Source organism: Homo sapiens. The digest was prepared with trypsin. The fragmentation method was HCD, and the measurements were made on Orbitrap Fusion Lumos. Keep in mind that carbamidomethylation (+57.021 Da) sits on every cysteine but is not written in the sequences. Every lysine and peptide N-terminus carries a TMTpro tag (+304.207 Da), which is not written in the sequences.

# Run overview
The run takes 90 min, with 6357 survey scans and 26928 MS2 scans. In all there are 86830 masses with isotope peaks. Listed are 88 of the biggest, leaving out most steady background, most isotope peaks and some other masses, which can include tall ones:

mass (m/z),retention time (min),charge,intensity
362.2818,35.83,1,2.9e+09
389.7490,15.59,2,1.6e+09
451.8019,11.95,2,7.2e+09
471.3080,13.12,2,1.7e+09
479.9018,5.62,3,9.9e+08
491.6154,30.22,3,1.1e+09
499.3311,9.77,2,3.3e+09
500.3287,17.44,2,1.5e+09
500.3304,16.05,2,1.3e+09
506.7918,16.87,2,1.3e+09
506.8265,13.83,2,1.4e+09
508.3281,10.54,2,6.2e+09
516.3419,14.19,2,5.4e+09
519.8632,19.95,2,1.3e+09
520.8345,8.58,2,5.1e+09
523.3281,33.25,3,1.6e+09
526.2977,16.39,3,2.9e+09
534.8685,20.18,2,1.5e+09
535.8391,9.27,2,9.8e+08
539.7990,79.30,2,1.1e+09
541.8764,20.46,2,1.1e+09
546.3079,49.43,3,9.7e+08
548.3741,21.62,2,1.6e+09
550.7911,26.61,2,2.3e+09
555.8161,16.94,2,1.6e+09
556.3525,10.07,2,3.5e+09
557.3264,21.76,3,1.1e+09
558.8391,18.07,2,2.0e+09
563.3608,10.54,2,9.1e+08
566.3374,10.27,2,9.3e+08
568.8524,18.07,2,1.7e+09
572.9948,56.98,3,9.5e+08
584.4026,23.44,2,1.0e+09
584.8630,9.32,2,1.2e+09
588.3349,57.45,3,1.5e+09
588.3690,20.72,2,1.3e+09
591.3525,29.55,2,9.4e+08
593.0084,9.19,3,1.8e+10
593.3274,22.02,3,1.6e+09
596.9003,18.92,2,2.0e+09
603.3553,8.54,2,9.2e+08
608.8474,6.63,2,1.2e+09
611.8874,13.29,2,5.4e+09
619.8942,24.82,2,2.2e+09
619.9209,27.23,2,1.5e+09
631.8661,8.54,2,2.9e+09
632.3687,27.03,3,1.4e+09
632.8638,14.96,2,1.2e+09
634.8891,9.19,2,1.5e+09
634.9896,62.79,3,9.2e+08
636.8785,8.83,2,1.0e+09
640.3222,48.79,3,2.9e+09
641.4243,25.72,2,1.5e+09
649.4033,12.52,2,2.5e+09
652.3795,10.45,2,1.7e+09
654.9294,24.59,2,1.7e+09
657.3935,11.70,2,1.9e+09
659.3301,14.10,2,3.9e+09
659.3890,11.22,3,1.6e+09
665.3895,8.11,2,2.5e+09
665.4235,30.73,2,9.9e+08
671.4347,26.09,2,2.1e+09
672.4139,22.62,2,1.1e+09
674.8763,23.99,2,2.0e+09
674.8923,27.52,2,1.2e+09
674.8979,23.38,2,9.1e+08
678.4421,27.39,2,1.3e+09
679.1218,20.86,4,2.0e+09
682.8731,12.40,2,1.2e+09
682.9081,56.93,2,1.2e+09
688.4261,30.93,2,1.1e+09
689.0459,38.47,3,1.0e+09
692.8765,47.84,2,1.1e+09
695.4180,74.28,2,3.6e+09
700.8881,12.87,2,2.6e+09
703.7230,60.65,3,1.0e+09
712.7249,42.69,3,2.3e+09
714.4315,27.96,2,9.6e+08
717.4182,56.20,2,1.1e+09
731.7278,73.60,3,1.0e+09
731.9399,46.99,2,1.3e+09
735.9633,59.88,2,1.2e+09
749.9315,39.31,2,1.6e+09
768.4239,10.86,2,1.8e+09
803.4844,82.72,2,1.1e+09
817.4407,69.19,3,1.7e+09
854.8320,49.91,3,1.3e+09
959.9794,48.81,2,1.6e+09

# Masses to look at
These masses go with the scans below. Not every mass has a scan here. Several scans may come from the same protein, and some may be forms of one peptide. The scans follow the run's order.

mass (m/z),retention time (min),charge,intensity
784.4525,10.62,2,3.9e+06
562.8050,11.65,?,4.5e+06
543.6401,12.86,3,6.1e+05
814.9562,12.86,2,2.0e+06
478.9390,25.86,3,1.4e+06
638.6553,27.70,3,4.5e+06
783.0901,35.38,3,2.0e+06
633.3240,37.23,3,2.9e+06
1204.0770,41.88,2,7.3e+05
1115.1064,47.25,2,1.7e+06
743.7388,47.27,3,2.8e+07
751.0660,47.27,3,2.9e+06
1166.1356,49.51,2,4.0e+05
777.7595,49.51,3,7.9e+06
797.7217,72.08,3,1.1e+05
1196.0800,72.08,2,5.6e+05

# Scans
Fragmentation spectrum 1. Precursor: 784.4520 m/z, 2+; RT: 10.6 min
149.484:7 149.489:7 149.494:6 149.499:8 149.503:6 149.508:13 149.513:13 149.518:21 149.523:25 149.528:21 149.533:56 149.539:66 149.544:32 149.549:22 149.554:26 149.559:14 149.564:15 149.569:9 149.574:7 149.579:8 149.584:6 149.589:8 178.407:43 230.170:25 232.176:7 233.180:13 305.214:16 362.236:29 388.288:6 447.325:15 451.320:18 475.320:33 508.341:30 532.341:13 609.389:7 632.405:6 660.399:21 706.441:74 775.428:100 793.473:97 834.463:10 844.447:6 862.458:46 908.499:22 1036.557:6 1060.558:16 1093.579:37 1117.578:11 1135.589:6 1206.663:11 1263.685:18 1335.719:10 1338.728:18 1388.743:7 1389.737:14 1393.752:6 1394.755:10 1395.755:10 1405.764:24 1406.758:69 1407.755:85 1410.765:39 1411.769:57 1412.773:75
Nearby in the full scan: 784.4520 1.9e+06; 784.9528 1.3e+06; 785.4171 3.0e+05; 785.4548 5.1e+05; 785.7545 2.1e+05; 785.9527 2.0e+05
Proposed sequence: GIGQDSPTGK, probability 0.99
From: Heat shock 70 kDa protein 14 (HSPA14, Q0VDF9)
Annotation:
451.320	y1 +K
508.341	y2 +G
609.389	y3 +T
706.441	y4 +P
793.473	y5 +S
908.499	y6 +D
1036.557	y7 +Q
1093.579	y8 +G
1206.663	y9 +I
362.236	b1 +G
475.320	b2 +I
532.341	b3 +G
660.399	b4 +Q
775.428	b5 +D
862.458	b6 +S
1060.558	b8 +PT
1117.578	b9 +G
844.447	b6-H2O
447.325	a2
632.405	a4
834.463	a6
305.214	cleaved tag

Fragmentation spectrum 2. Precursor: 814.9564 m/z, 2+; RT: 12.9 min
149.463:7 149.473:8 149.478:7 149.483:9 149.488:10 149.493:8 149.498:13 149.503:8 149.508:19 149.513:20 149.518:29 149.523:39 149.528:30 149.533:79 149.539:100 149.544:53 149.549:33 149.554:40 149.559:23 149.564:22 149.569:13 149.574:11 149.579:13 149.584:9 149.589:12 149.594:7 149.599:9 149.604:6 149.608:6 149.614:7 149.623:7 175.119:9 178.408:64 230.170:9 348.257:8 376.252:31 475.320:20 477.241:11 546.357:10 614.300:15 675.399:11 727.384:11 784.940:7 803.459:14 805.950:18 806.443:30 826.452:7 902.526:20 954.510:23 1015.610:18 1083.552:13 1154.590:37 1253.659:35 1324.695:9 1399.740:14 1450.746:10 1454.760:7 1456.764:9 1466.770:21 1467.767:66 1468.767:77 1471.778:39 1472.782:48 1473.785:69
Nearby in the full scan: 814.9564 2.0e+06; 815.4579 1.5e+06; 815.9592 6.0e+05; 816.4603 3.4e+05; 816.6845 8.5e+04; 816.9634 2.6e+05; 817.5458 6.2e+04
Proposed sequence: AVAEQVLHSQSR, probability 0.99
From: OTU domain-containing protein 4 (OTUD4, Q01804)
Annotation:
175.119	y1 +R
477.241	y4 +SQS
614.300	y5 +H
727.384	y6 +L
826.452	y7 +V
954.510	y8 +Q
1083.552	y9 +E
1154.590	y10 +A
1253.659	y11 +V
376.252	b1 +A
475.320	b2 +V
546.357	b3 +A
675.399	b4 +E
803.459	b5 +Q
902.526	b6 +V
1015.610	b7 +L
348.257	a1
805.950	p-H2O^2
806.443	p-NH3^2

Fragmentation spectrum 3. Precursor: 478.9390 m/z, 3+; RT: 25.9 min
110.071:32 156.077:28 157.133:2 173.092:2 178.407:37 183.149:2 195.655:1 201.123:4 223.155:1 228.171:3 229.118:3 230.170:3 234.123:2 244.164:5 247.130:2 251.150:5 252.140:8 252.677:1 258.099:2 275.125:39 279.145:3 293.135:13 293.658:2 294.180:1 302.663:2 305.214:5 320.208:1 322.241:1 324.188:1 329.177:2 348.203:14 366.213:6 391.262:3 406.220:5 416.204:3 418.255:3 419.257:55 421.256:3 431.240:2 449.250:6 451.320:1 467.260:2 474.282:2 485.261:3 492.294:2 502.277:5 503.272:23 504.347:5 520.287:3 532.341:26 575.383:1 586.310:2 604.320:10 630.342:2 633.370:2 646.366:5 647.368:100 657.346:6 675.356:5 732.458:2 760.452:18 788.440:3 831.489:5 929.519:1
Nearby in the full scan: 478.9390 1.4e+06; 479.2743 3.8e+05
Proposed sequence: NIDLATPLHH, probability 0.99
From: Sec1 family domain-containing protein 1 (SCFD1, Q8WVM8)
Annotation:
156.077	y1 +H
293.135	y2 +H
406.220	y3 +L
503.272	y4 +P
252.140	y4^2
604.320	y5 +T
302.663	y5^2
675.356	y6 +A
788.440	y7 +L
419.257	b1 +N
532.341	b2 +I
647.368	b3 +D
760.452	b4 +L
831.489	b5 +A
275.125	y2-H2O
485.261	y4-H2O
586.310	y5-H2O
293.658	y5-H2O^2
657.346	y6-H2O
329.177	y6-H2O^2
630.342	b3-NH3
391.262	a1
504.347	a2
732.458	a4
173.092	internal AT
201.123	internal ID-CO
223.155	internal LH-CO
229.118	internal ID
251.150	internal LH
348.203	internal PLH
449.250	internal TPLH
110.071	Imm-H
305.214	cleaved tag

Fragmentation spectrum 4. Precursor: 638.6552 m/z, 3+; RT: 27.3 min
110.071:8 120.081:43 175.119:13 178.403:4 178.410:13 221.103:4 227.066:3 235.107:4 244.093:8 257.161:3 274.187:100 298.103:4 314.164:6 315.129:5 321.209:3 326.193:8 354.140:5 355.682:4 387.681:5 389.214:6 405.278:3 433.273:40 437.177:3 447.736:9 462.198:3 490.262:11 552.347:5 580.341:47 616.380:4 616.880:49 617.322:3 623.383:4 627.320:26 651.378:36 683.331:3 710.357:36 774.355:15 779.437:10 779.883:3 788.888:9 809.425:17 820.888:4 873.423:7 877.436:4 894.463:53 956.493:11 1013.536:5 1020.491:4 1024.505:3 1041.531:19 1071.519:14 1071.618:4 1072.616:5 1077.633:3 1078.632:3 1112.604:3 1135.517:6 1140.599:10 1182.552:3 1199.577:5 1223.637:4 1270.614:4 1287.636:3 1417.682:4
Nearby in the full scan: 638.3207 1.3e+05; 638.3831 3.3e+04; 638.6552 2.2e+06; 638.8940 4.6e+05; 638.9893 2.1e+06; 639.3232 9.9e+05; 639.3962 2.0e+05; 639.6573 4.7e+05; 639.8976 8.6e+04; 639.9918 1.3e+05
Proposed sequence: QFAQDFVM(+15.99)HTDVR, probability 0.99
From: Protein arginine N-methyltransferase 3 (PRMT3, O60678)
Annotation:
175.119	y1 +R
274.187	y2 +V
389.214	y3 +D
490.262	y4 +T
627.320	y5 +H
314.164	y5^2
774.355	y6 +M(+15.99)
387.681	y6^2
873.423	y7 +V
1020.491	y8 +F
1135.517	y9 +D
433.273	b1 +Q
580.341	b2 +F
651.378	b3 +A
779.437	b4 +Q
894.463	b5 +D
1041.531	b6 +F
1140.599	b7 +V
1287.636	b8 +M(+15.99)
820.888	b11^2 +HTD
257.161	y2-NH3
710.357	y6-CH4SO
355.682	y6-CH4SO^2
809.425	y7-CH4SO
956.493	y8-CH4SO
1071.519	y9-CH4SO
1199.577	y10-CH4SO
1417.682	y12-CH4SO
877.436	b5-NH3
1024.505	b6-NH3
1223.637	b8-CH4SO
1270.614	b8-NH3
405.278	a1
552.347	a2
623.383	a3
1013.536	a6
1112.604	a7
617.322	p-CH4SO^3
244.093	internal QD
315.129	internal AQD
354.140	internal HTD
462.198	internal FAQD
110.071	Imm-H
120.081	Imm-F

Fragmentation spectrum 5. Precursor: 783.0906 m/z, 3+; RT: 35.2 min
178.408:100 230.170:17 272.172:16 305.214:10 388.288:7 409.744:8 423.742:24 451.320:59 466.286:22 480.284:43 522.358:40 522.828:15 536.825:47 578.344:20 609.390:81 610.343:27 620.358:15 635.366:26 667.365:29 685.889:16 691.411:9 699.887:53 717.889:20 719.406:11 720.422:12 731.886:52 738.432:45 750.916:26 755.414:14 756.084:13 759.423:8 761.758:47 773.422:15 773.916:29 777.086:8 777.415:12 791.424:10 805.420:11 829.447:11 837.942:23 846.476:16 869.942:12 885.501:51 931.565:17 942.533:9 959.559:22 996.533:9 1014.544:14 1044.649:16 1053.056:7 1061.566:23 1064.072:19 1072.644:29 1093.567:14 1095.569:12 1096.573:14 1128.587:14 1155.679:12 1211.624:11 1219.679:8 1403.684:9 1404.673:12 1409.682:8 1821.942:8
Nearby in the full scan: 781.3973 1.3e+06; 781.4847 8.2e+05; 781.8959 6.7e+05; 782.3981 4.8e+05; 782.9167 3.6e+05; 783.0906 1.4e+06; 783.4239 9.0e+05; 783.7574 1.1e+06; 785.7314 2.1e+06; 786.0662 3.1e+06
Proposed sequence: RGEAQLLM(+15.99)NEFESAK, probability 0.99
From: Peptidyl-prolyl cis-trans isomerase FKBP5 (FKBP5, Q13451)
Annotation:
451.320	y1 +K
522.358	y2 +A
609.390	y3 +S
738.432	y4 +E
885.501	y5 +F
1014.544	y6 +E
1128.587	y7 +N
846.476	b5
423.742	b5^2
959.559	b6 +L
480.284	b6^2
1072.644	b7 +L
536.825	b7^2
1219.679	b8 +M(+15.99)
610.343	b8^2
667.365	b9^2 +N
731.886	b10^2 +E
805.420	b11^2 +F
869.942	b12^2 +E
720.422	y4-H2O
996.533	y6-H2O
1211.624	y8-CH4SO
829.447	b5-NH3
942.533	b6-NH3
1155.679	b8-CH4SO
931.565	a6
1044.649	a7
761.758	p-CH4SO^3
777.086	p-H2O^3
777.415	p-NH3^3
305.214	cleaved tag

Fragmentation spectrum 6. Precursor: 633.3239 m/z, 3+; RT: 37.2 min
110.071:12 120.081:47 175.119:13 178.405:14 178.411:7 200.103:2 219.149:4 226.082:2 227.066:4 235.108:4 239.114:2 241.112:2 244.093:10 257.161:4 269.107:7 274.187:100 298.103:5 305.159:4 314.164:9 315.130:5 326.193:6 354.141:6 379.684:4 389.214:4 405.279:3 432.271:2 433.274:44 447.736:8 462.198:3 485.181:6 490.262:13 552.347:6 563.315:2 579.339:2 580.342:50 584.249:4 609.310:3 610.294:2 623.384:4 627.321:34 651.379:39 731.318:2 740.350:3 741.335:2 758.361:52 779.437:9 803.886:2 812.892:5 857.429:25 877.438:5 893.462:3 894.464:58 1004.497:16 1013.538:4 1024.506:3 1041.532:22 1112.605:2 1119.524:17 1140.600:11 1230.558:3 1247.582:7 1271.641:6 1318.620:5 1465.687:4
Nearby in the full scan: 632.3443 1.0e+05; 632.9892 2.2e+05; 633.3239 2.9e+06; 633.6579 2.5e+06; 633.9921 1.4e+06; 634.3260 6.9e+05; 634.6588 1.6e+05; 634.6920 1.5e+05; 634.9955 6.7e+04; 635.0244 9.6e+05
Against scan 4, the neutral mass is about 15.99 Da lighter. Shared peaks include scan 4's b6, b7, y1, y2, y3, y4, y5 and y5^2. Shifted by that mass, divided by the ion's charge: scan 4's b8 to 1271.641, b11^2 to 812.892, y6 to 758.361, y6^2 to 379.684, y7 to 857.429.
Proposed sequence: QFAQDFVMHTDVR, probability 0.99
From: Protein arginine N-methyltransferase 3 (PRMT3, O60678)
Annotation:
175.119	y1 +R
274.187	y2 +V
389.214	y3 +D
490.262	y4 +T
627.321	y5 +H
314.164	y5^2
758.361	y6 +M
379.684	y6^2
857.429	y7 +V
1004.497	y8 +F
1119.524	y9 +D
1247.582	y10 +Q
1318.620	y11 +A
1465.687	y12 +F
433.274	b1 +Q
580.342	b2 +F
651.379	b3 +A
779.437	b4 +Q
894.464	b5 +D
1041.532	b6 +F
1140.600	b7 +V
1271.641	b8 +M
812.892	b11^2 +HTD
257.161	y2-NH3
609.310	y5-H2O
610.294	y5-NH3
305.159	y5-H2O^2
740.350	y6-H2O
741.335	y6-NH3
1230.558	y10-NH3
563.315	b2-NH3
877.438	b5-NH3
1024.506	b6-NH3
803.886	b11-H2O^2
405.279	a1
552.347	a2
623.384	a3
1013.538	a6
1112.605	a7
200.103	internal AQ
239.114	internal HT
241.112	internal MH-CO
244.093	internal QD
269.107	internal MH
315.130	internal AQD
354.141	internal HTD
462.198	internal FAQD
485.181	internal MHTD
110.071	Imm-H
120.081	Imm-F

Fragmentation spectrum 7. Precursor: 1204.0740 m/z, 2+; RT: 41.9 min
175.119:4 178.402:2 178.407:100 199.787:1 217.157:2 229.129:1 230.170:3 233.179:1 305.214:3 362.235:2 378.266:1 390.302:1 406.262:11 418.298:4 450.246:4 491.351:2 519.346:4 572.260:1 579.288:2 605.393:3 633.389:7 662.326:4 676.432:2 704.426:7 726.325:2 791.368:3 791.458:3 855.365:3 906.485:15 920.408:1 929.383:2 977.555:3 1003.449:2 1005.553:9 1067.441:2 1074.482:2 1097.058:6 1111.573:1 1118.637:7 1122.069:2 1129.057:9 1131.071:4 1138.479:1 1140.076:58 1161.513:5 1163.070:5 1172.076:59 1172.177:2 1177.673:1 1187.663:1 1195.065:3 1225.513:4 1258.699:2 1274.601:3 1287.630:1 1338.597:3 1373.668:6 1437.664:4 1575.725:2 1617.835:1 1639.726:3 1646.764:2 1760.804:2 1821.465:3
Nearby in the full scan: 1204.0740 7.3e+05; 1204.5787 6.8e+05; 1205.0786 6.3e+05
Proposed sequence: TLNASDVLSAM(+15.99)EEM(+15.99)EFQR, probability 0.99
From: DNA polymerase epsilon subunit 3 (POLE3, Q9NRF9)
Annotation:
175.119	y1 +R
450.246	y3 +FQ
579.288	y4 +E
726.325	y5 +M(+15.99)
855.365	y6 +E
406.262	b1 +T
519.346	b2 +L
633.389	b3 +N
704.426	b4 +A
791.458	b5 +S
906.485	b6 +D
1005.553	b7 +V
1118.637	b8 +L
662.326	y5-CH4SO
791.368	y6-CH4SO
920.408	y7-CH4SO
1067.441	y8-CH4SO
1138.479	y9-CH4SO
1225.513	y10-CH4SO
1338.597	y11-CH4SO
1437.664	y12-CH4SO
1639.726	y14-CH4SO
1187.663	b9-H2O
1258.699	b10-H2O
1617.835	b13-CH4SO
378.266	a1
491.351	a2
605.393	a3
676.432	a4
977.555	a7
1172.076	p-CH4SO^2
1195.065	p-H2O^2
305.214	cleaved tag

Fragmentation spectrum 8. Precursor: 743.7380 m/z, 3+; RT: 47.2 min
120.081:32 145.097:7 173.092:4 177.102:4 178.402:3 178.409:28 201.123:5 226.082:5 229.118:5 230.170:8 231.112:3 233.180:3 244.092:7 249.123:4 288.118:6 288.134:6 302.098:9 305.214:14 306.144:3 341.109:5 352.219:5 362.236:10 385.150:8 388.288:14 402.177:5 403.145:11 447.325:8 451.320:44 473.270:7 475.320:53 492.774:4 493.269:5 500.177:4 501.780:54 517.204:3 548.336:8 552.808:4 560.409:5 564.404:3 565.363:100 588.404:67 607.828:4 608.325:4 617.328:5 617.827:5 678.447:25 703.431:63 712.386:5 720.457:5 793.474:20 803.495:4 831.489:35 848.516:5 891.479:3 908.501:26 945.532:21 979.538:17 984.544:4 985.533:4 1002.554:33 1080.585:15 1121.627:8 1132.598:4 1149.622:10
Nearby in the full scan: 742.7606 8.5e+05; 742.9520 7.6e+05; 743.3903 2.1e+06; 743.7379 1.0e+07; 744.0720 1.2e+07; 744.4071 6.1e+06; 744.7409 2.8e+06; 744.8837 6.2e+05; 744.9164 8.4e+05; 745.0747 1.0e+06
Proposed sequence: GLLDQNGFTADDINK, probability 0.99
From: Heat shock 70 kDa protein 14 (HSPA14, Q0VDF9)
Annotation:
451.320	y1 +K
565.363	y2 +N
678.447	y3 +I
793.474	y4 +D
908.501	y5 +D
979.538	y6 +A
1080.585	y7 +T
362.236	b1 +G
475.320	b2 +L
588.404	b3 +L
703.431	b4 +D
831.489	b5 +Q
945.532	b6 +N
1002.554	b7 +G
1149.622	b8 +F
548.336	y2-NH3
891.479	y5-NH3
984.544	b7-H2O
985.533	b7-NH3
1132.598	b8-NH3
447.325	a2
560.409	a3
803.495	a5
1121.627	a8
145.097	internal TA-CO
173.092	internal TA
201.123	internal LD-CO
229.118	internal LD
231.112	internal FT-H2O
244.092	internal DQ
249.123	internal FT
288.118	internal TAD
288.134	internal GFT-H2O
302.098	internal ADD
306.144	internal GFT
403.145	internal TADD
120.081	Imm-F
305.214	cleaved tag

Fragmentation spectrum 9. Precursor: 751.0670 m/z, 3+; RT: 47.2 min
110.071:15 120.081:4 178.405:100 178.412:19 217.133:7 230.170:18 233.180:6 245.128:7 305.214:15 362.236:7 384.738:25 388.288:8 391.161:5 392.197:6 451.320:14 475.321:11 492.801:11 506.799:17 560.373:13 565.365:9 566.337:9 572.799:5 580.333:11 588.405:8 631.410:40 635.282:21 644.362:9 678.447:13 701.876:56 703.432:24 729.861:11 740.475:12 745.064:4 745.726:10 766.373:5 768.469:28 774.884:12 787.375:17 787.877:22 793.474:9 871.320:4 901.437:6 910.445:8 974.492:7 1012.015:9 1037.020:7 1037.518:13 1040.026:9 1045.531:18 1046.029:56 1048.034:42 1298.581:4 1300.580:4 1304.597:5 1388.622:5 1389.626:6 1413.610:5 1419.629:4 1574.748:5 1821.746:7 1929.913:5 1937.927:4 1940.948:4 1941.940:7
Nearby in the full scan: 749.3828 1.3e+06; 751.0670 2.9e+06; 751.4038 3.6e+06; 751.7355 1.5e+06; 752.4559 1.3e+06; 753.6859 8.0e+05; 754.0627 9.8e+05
Proposed sequence: GLLDQNGFTADDINK with a sodium ion in place of a proton (+21.982 Da); the site is not settled, probability 0.40 or something else, probability 0.60
From: Heat shock 70 kDa protein 14 (HSPA14, Q0VDF9), if the peptide is right
Annotation:
451.320	y1 +K
565.365	y2 +N
678.447	y3 +I
793.474	y4 +D
774.884	y11^2
362.236	b1 +G
475.321	b2 +L
588.405	b3 +L
703.432	b4 +D
766.373	y11-NH3^2
745.064	p-H2O^3
120.081	Imm-F
305.214	cleaved tag

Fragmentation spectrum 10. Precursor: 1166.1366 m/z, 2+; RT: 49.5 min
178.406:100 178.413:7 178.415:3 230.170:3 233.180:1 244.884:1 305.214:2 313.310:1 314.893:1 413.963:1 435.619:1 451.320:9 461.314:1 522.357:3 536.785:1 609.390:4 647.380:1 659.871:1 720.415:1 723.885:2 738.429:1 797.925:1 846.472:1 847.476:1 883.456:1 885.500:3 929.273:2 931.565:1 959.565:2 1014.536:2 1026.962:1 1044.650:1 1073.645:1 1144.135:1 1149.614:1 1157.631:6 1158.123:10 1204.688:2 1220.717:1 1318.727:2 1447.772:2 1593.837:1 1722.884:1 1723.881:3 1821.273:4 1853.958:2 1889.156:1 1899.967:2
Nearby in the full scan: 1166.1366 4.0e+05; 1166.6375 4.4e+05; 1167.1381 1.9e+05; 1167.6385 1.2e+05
Compared with scan 5, this peptide measures about 15.99 Da lighter. Shared peaks include scan 5's b5, b6, y1, y2, y3, y4, y5 and y6. Shifted by that mass, divided by the ion's charge: that scan's b10^2 to 723.885.
Proposed sequence: RGEAQLLMNEFESAK, probability 0.99
From: Peptidyl-prolyl cis-trans isomerase FKBP5 (FKBP5, Q13451)
Annotation:
451.320	y1 +K
522.357	y2 +A
609.390	y3 +S
738.429	y4 +E
885.500	y5 +F
1014.536	y6 +E
461.314	b1 +R
647.380	b3 +GE
846.472	b5 +AQ
959.565	b6 +L
723.885	b10^2
1593.837	b11 +F
1722.884	b12 +E
720.415	y4-H2O
931.565	a6
1157.631	p-NH3^2
305.214	cleaved tag
1158.123	p-NH3^2 isotope
1723.881	b12 isotope

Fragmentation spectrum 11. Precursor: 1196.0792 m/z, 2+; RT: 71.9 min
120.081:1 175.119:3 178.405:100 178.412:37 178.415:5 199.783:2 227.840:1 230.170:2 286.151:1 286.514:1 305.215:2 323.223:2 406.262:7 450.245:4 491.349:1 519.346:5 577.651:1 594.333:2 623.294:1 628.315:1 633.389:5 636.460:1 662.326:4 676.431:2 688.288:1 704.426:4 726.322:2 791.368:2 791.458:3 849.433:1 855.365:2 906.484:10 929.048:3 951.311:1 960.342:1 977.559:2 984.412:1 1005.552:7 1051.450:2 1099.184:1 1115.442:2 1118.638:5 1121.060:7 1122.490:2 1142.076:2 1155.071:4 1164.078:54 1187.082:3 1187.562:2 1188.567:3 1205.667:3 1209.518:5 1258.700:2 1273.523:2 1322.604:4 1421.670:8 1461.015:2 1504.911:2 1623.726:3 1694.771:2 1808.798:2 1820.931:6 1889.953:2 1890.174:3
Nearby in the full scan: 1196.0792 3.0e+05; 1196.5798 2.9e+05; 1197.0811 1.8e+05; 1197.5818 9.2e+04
Against scan 7, this peptide measures about 15.99 Da lighter. Recurring here: scan 7's b5, b6, b7, b8, y1, y3, y5 and y6.
Proposed sequence: TLNASDVLSAMEEM(+15.99)EFQR, probability 0.99
From: DNA polymerase epsilon subunit 3 (POLE3, Q9NRF9)
Annotation:
175.119	y1 +R
450.245	y3 +FQ
726.322	y5 +M(+15.99)E
855.365	y6 +E
984.412	y7 +E
1115.442	y8 +M
1273.523	y10 +SA
406.262	b1 +T
519.346	b2 +L
633.389	b3 +N
704.426	b4 +A
791.458	b5 +S
906.484	b6 +D
1005.552	b7 +V
1118.638	b8 +L
1205.667	b9 +S
286.151	y2-NH3
662.326	y5-CH4SO
791.368	y6-CH4SO
1051.450	y8-CH4SO
1122.490	y9-CH4SO
1209.518	y10-CH4SO
1322.604	y11-CH4SO
1421.670	y12-CH4SO
1623.726	y14-CH4SO
1694.771	y15-CH4SO
1258.700	b10-H2O
491.349	a2
676.431	a4
977.559	a7
1164.078	p-CH4SO^2
1187.082	p-H2O^2
1187.562	p-NH3^2
120.081	Imm-F
305.215	cleaved tag

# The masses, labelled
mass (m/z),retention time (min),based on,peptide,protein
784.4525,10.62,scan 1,GIGQDSPTGK,HSPA14
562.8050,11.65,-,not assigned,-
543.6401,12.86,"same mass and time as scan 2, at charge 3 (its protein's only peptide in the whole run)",AVAEQVLHSQSR,OTUD4 (rests on one peptide)
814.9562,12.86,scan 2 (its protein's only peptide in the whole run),AVAEQVLHSQSR,OTUD4 (rests on one peptide)
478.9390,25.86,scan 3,NIDLATPLHH,SCFD1
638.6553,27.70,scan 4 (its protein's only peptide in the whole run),QFAQDFVM(+15.99)HTDVR,PRMT3 (rests on one peptide)
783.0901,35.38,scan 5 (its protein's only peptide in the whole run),RGEAQLLM(+15.99)NEFESAK,FKBP5 (rests on one peptide)
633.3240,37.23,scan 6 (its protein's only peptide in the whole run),QFAQDFVMHTDVR,PRMT3 (rests on one peptide)
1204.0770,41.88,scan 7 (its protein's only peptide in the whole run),TLNASDVLSAM(+15.99)EEM(+15.99)EFQR,POLE3 (rests on one peptide)
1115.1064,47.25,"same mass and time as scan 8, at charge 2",GLLDQNGFTADDINK,HSPA14
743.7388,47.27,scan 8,GLLDQNGFTADDINK,HSPA14
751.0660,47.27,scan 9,"GLLDQNGFTADDINK plus a sodium ion in place of a proton (+21.982 Da), site not determined (only a guess)","HSPA14, if the peptide is right"
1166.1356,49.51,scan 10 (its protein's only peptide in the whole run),RGEAQLLMNEFESAK,FKBP5 (rests on one peptide)
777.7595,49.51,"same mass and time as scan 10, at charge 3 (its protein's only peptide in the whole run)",RGEAQLLMNEFESAK,FKBP5 (rests on one peptide)
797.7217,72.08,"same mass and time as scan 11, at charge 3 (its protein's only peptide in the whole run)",TLNASDVLSAMEEM(+15.99)EFQR,POLE3 (rests on one peptide)
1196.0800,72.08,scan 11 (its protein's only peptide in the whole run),TLNASDVLSAMEEM(+15.99)EFQR,POLE3 (rests on one peptide)

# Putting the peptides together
- Scans 1 and 8: 2 peptides of Heat shock 70 kDa protein 14 (HSPA14, Q0VDF9). These scans cover residues 181-190 and 317-331 of its 509 residues. Scan 9 may belong here too.